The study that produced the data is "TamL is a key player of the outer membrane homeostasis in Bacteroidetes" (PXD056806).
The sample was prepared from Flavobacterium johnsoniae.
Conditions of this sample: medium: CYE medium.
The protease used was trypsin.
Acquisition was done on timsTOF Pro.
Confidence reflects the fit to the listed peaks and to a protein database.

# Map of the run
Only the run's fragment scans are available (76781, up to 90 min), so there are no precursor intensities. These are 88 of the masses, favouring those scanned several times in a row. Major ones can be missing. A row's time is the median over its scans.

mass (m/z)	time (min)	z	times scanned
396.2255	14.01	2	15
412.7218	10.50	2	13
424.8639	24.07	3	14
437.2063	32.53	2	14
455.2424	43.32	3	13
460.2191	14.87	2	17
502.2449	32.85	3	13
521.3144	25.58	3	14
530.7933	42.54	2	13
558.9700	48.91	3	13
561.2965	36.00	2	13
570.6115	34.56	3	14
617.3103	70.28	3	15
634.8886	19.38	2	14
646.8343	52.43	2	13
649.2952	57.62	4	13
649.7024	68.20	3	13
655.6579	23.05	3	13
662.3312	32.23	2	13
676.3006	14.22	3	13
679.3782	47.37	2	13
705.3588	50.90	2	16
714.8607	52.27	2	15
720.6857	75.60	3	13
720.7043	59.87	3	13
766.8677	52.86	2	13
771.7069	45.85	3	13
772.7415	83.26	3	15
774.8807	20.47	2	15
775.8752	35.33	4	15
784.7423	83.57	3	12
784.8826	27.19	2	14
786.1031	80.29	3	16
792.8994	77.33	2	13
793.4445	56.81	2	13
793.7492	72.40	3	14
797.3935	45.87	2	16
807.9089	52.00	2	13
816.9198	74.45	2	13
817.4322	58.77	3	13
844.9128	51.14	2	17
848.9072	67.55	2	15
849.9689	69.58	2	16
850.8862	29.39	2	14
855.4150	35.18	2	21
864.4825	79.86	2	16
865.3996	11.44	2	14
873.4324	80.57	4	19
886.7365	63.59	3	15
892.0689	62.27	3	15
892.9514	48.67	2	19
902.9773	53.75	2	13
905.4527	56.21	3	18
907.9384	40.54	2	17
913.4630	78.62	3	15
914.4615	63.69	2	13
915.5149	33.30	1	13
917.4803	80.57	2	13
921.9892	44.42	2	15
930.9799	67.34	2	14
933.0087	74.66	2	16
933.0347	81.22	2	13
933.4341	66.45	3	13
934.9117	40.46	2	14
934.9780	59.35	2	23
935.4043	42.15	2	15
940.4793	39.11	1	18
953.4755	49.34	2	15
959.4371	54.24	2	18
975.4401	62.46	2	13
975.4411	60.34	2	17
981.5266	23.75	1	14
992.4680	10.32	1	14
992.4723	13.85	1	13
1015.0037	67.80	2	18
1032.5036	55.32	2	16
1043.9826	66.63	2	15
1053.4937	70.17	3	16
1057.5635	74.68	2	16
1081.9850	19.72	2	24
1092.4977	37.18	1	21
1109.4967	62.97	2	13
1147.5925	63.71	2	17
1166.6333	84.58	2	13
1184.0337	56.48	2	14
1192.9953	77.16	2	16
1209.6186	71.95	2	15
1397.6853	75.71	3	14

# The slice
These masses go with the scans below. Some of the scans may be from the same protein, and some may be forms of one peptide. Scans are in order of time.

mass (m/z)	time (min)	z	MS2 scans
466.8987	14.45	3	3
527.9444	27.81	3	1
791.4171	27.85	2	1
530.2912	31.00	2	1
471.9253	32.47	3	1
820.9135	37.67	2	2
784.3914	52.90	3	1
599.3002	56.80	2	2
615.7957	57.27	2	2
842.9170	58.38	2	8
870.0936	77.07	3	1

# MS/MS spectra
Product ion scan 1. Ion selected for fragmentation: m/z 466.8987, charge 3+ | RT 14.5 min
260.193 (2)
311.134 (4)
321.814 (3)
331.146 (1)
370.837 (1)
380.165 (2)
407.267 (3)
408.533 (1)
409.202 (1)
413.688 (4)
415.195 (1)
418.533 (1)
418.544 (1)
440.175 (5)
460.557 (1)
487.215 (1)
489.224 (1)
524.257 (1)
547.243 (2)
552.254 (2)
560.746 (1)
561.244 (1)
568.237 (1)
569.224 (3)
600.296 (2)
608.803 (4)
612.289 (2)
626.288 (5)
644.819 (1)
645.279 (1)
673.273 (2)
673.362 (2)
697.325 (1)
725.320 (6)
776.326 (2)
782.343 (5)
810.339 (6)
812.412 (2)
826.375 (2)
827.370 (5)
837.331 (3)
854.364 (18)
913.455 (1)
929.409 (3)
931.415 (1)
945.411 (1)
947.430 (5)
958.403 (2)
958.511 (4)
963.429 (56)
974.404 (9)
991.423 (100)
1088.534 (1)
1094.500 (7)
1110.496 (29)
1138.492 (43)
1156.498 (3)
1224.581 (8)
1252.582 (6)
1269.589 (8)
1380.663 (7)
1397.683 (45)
Interpretation: unidentified

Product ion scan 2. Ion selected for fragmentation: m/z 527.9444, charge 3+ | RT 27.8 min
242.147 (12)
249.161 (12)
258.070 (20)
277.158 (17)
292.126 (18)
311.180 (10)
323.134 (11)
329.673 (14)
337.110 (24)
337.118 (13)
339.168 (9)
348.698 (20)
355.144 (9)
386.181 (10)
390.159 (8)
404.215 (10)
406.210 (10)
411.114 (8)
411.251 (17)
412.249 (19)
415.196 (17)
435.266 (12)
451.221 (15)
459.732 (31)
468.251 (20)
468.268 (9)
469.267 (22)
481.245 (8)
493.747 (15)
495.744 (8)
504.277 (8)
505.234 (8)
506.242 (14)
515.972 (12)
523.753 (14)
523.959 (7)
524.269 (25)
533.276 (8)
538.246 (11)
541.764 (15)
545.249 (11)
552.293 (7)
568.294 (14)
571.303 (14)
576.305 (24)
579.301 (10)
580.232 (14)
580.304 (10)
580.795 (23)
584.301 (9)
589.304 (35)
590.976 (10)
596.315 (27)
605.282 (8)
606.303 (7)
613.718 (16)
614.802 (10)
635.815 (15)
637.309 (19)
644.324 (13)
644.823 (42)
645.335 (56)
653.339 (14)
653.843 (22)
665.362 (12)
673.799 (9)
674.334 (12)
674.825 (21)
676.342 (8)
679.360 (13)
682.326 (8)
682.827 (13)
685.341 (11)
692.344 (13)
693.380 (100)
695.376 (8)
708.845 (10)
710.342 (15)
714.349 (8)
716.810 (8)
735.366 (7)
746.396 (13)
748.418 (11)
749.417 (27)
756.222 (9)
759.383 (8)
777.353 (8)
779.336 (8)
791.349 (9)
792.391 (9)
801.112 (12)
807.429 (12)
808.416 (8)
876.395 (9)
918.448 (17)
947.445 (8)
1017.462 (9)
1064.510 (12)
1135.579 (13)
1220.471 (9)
Interpretation: LYQLEQNPQGHVR
Certainty: near certain
Annotation: 249.161 (a2); 277.158 (b2); 404.215 (y7^2); 411.251 (y3); 459.732 (y8-NH3^2); 468.251 (y8^2); 468.268 (y4); 523.753 (y9-H2O^2); 579.301 (y5-NH3); 580.304 (y10-H2O^2); 580.795 (y10-NH3^2); 589.304 (y10^2); 596.315 (y5); 644.324 (y11-H2O^2); 644.823 (y11-NH3^2); 653.339 (y11^2); 653.843 (y11^2 13C); 676.342 (y6-NH3); 693.380 (y6); 807.429 (y7); 918.448 (y8-NH3); 1064.510 (y9)

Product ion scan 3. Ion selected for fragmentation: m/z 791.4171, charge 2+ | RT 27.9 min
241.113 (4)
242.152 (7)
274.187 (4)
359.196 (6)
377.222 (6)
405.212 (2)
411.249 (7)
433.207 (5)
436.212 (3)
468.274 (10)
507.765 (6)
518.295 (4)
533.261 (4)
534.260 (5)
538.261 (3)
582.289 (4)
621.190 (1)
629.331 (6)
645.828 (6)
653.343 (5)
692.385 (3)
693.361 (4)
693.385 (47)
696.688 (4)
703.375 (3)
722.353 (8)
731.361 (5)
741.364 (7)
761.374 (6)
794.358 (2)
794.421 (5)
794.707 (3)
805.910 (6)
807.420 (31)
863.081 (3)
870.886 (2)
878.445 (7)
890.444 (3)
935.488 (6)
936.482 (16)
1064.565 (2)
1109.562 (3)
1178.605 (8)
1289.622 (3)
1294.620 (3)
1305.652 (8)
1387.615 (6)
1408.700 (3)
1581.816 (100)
The same neutral mass as scan 2, at another charge and at about the same time. Recurring here: that scan's y3, y4, y6, y7 and y11^2.
Interpretation: LYQLEQNPQGHVR
Certainty: very likely
Annotation: 274.187 (y2); 377.222 (a3); 405.212 (b3); 411.249 (y3); 468.274 (y4); 518.295 (b4); 534.260 (YQLE internal); 629.331 (b5-H2O); 653.343 (y11^2); 693.385 (y6); 807.420 (y7); 935.488 (y8); 1305.652 (y11); 1581.816 (p)

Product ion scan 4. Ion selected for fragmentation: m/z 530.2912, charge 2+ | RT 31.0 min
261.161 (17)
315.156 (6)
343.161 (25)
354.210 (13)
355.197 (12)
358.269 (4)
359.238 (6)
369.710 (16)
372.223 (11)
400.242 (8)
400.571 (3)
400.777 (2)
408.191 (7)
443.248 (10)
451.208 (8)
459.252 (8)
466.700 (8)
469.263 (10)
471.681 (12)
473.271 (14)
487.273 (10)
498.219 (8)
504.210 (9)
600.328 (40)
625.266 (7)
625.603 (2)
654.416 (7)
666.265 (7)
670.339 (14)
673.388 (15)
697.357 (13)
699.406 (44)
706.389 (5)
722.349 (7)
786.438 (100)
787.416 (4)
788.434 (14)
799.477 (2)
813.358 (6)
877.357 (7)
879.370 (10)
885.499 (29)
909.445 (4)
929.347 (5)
Interpretation: SSVSVDIQPK
Certainty: near certain
Annotation: 343.161 (b4-H2O); 354.210 (y3-H2O); 355.197 (y3-NH3); 372.223 (y3); 443.248 (y8^2); 600.328 (y5); 670.339 (b7-H2O); 699.406 (y6); 786.438 (y7); 885.499 (y8)

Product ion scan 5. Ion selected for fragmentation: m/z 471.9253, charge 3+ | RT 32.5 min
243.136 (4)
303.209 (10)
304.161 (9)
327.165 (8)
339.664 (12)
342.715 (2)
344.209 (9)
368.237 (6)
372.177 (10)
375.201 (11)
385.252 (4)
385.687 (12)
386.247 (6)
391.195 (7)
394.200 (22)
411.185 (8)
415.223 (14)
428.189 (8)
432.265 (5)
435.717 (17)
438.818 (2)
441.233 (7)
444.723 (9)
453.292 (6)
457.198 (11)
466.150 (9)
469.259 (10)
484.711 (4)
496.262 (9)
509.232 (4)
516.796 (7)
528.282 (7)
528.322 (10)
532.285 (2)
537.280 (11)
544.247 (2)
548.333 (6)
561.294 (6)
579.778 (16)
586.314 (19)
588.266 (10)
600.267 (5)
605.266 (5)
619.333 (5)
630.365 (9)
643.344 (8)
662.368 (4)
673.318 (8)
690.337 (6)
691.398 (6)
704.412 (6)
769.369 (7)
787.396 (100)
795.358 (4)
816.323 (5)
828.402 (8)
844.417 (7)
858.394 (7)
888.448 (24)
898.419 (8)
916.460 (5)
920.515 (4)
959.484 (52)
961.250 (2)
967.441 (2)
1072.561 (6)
Interpretation: IEVLATPEEERK
Certainty: near certain
Annotation: 243.136 (b2); 303.209 (y2); 385.687 (y6-NH3^2); 394.200 (y6^2); 415.223 (y3-NH3); 435.717 (y7-H2O^2); 444.723 (y7^2); 528.282 (y9-NH3^2); 561.294 (y4); 586.314 (y10^2); 673.318 (y5-NH3); 690.337 (y5); 769.369 (y6-H2O); 787.396 (y6); 888.448 (y7); 959.484 (y8); 1072.561 (y9)

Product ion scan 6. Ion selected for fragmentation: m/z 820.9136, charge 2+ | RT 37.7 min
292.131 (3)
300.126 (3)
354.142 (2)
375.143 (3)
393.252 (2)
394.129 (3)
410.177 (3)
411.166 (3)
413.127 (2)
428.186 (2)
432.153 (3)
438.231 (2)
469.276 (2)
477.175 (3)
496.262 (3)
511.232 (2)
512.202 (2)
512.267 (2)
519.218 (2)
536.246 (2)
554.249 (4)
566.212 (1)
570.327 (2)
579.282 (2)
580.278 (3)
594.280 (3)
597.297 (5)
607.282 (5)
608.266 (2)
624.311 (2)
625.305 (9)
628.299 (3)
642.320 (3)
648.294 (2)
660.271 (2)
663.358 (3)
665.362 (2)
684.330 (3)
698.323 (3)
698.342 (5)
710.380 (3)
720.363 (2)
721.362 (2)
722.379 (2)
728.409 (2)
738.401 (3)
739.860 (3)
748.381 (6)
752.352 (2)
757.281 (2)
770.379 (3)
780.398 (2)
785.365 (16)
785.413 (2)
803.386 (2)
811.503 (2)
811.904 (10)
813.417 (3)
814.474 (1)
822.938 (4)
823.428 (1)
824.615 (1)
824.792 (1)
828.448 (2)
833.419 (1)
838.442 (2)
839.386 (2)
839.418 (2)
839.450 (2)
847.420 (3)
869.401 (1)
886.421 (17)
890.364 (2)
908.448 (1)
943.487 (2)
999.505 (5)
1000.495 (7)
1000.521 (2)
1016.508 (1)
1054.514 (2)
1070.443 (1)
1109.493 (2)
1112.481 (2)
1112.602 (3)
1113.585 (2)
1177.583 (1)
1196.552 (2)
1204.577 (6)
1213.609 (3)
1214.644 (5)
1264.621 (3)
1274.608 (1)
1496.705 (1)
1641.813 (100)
Interpretation: AGNGQTILTSEGYTTK
Certainty: near certain
Annotation: 300.126 (b4); 410.177 (b5-H2O); 411.166 (b5-NH3); 428.186 (b5); 511.232 (b6-H2O); 512.202 (b6-NH3); 512.267 (y4); 624.311 (b7-H2O); 625.305 (b7-NH3); 642.320 (b7); 698.342 (y6); 748.381 (y14-NH3^2); 785.365 (y7); 811.904 (p-H2O^2); 838.442 (b9-H2O); 839.418 (b9-NH3); 839.450 (b9-H2O 13C); 869.401 (y8-NH3); 886.421 (y8); 943.487 (b10); 999.505 (y9); 1054.514 (b11-H2O); 1112.602 (y10); 1213.609 (y11); 1274.608 (b13-H2O)

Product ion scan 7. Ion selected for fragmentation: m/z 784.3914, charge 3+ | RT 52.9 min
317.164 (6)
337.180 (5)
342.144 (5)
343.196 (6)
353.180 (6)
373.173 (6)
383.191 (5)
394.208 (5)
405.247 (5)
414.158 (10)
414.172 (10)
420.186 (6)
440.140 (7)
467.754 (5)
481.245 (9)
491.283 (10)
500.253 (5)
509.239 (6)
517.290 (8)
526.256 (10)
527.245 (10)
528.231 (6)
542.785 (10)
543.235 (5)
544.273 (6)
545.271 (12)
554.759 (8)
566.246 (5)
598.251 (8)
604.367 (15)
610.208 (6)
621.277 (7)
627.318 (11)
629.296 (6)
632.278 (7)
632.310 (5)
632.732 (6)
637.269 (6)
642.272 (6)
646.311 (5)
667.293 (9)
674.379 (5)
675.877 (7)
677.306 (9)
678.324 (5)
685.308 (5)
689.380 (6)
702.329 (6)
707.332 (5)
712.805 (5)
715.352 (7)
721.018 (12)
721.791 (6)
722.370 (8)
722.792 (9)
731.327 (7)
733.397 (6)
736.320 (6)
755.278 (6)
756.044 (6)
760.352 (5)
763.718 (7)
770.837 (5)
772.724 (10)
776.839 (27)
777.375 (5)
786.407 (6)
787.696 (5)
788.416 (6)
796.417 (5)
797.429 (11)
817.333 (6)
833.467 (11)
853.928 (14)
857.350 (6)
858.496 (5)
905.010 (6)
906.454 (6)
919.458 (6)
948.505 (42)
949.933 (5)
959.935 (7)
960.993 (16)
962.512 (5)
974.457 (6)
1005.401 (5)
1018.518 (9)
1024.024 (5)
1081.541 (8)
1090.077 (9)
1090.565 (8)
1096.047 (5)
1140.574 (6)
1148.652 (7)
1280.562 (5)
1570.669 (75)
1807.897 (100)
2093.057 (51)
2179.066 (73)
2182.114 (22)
Interpretation: ATSGNLTDDEKASLDTQLSSAVK
Certainty: near certain
Annotation: 343.196 (TQL internal); 373.173 (DEK internal); 414.158 (b5-NH3); 491.283 (y5); 526.256 (b6-H2O); 527.245 (b6-NH3); 544.273 (b6); 604.367 (y6); 627.318 (b7-H2O); 637.269 (b13-NH3^2); 674.379 (y13^2); 702.329 (b14^2); 760.352 (b8); 796.417 (y15^2); 833.467 (y8); 853.928 (y16^2); 857.350 (b9-H2O); 948.505 (y9); 960.993 (y18^2); 974.457 (b19^2); 1081.541 (y21-NH3^2); 1140.574 (y22^2); 1807.897 (y17); 2179.066 (y21)

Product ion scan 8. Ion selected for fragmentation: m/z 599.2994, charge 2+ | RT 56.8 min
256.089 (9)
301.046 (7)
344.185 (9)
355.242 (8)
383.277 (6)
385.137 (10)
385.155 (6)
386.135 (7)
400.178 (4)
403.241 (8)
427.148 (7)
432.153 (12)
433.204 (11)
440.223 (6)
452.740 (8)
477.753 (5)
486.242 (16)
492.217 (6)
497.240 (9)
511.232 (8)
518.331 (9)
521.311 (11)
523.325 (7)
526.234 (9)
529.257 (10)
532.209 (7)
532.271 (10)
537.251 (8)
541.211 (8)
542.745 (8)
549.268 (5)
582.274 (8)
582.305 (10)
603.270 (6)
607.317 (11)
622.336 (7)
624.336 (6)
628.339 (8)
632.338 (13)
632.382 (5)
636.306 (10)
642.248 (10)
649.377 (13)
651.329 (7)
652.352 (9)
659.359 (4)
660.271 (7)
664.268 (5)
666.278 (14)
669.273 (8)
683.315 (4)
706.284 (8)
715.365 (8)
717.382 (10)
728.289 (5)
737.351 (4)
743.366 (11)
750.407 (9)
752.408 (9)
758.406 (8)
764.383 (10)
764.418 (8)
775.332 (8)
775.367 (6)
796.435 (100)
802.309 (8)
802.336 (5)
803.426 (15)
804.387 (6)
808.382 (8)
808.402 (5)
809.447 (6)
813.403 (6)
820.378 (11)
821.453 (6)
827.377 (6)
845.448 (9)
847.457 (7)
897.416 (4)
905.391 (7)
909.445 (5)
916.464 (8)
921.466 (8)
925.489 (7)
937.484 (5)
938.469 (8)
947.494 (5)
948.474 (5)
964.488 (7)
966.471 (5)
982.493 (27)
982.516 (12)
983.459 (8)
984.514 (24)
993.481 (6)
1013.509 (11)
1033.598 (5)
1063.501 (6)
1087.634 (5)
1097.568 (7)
Interpretation: TNGEFQFNLK
Certainty: near certain
Annotation: 256.089 (b3-NH3); 385.137 (b4-NH3); 521.311 (y4); 532.209 (b5-NH3); 537.251 (FQFN internal); 632.338 (y5-NH3); 649.377 (y5); 660.271 (b6-NH3); 796.435 (y6); 925.489 (y7); 964.488 (y8-H2O); 982.493 (y8)

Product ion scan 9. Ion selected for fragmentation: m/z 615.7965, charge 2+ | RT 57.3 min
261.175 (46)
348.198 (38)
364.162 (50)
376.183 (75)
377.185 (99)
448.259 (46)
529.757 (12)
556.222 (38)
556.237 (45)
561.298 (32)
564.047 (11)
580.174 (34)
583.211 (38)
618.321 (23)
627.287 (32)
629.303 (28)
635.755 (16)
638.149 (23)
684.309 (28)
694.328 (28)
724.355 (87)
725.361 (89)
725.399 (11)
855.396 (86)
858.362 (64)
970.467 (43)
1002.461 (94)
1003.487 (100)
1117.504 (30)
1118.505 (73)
Interpretation: LDFMYNVSNK
Certainty: near certain
Annotation: 376.183 (b3); 561.298 (y5); 724.355 (y6); 855.396 (y7); 1002.461 (y8)

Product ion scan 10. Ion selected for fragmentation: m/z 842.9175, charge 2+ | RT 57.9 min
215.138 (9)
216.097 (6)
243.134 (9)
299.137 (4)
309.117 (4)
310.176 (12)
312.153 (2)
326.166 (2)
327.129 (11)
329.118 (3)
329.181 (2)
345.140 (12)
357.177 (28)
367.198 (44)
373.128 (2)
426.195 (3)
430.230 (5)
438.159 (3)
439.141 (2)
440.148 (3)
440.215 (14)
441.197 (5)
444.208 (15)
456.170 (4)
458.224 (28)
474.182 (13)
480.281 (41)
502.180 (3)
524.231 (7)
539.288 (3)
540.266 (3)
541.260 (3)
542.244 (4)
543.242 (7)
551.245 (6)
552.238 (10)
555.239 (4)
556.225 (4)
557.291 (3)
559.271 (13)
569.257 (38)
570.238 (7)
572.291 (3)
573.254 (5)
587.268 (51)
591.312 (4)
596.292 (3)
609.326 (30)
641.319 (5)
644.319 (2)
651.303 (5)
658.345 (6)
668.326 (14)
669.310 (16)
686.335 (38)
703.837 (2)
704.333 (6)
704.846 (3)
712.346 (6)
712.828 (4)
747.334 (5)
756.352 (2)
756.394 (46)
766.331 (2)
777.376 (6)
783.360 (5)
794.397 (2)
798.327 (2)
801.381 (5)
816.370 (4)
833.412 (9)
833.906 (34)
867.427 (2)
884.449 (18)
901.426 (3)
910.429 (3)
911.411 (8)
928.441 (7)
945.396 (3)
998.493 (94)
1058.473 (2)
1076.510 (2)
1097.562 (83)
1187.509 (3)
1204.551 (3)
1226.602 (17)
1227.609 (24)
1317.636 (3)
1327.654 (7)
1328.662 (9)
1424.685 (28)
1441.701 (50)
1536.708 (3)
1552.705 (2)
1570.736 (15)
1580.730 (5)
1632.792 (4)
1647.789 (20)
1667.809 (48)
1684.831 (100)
Interpretation: not identified
Several fragments fit a peptide of similar m/z: LENTEVNQFELGYK, 2+, precursor 842.41. Ions: 243.134 (b2); 310.176 (y2); 357.177 (b3); 367.198 (y3); 458.224 (b4); 480.281 (y4); 587.268 (b5); 609.326 (y5); 686.335 (b6); 756.394 (y6); 884.449 (y7); 928.441 (b8); 998.493 (y8); 1097.562 (y9); 1204.551 (b10); 1226.602 (y10); 1317.636 (b11); 1327.654 (y11); 1441.701 (y12); 1570.736 (y13)

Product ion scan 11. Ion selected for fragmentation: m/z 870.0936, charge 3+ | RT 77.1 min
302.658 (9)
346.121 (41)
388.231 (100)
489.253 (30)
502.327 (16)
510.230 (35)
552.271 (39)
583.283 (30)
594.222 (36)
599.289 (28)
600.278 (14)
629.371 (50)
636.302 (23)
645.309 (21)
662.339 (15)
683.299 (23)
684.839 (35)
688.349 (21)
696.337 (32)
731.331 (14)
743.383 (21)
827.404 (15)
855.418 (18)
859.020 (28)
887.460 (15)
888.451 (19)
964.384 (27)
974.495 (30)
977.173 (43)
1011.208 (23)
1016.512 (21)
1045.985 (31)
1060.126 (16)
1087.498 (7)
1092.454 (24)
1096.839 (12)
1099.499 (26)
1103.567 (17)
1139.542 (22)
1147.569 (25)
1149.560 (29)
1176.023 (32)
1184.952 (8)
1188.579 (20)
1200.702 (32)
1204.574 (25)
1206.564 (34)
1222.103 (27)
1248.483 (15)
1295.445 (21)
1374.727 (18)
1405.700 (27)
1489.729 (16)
Interpretation: ANTNFLNLQTTWTESEEQIAAAR
Certainty: very likely
Annotation: 388.231 (y4); 552.271 (y10^2); 629.371 (y6); 887.460 (y8); 888.451 (b8); 974.495 (y9); 1016.512 (b9); 1204.574 (y11)

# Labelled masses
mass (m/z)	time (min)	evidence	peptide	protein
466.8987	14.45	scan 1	unlabelled	-
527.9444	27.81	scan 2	LYQLEQNPQGHVR	GDSL-like Lipase/Acylhydrolase family protein (A0A1M5KVJ9)
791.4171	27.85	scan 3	LYQLEQNPQGHVR	GDSL-like Lipase/Acylhydrolase family protein (A0A1M5KVJ9)
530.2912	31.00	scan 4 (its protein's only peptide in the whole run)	SSVSVDIQPK	Predicted acyltransferase 3 (A5FEG8) (rests on one peptide)
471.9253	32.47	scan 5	IEVLATPEEERK	LemA family protein (A5FI19)
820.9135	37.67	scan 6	AGNGQTILTSEGYTTK	DUF1508 domain-containing protein (A5FC54)
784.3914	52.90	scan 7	ATSGNLTDDEKASLDTQLSSAVK	LemA family protein (A5FI19)
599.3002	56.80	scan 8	TNGEFQFNLK	DUF1508 domain-containing protein (A5FC54)
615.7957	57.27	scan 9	LDFMYNVSNK	Peptidase family U32 (A5FJ37)
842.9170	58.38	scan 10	unlabelled	-
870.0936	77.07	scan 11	ANTNFLNLQTTWTESEEQIAAAR	LemA family protein (A5FI19)

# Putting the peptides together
- Scans 5, 7 and 11: 3 peptides of LemA family protein (Fjoh_2124, A5FI19). These scans cover residues 75-97, 111-133 and 164-175 of its 185 residues.
- Scans 6 and 8: 2 peptides of DUF1508 domain-containing protein (Fjoh_4207, A5FC54). These scans cover residues 10-35 of its 110 residues.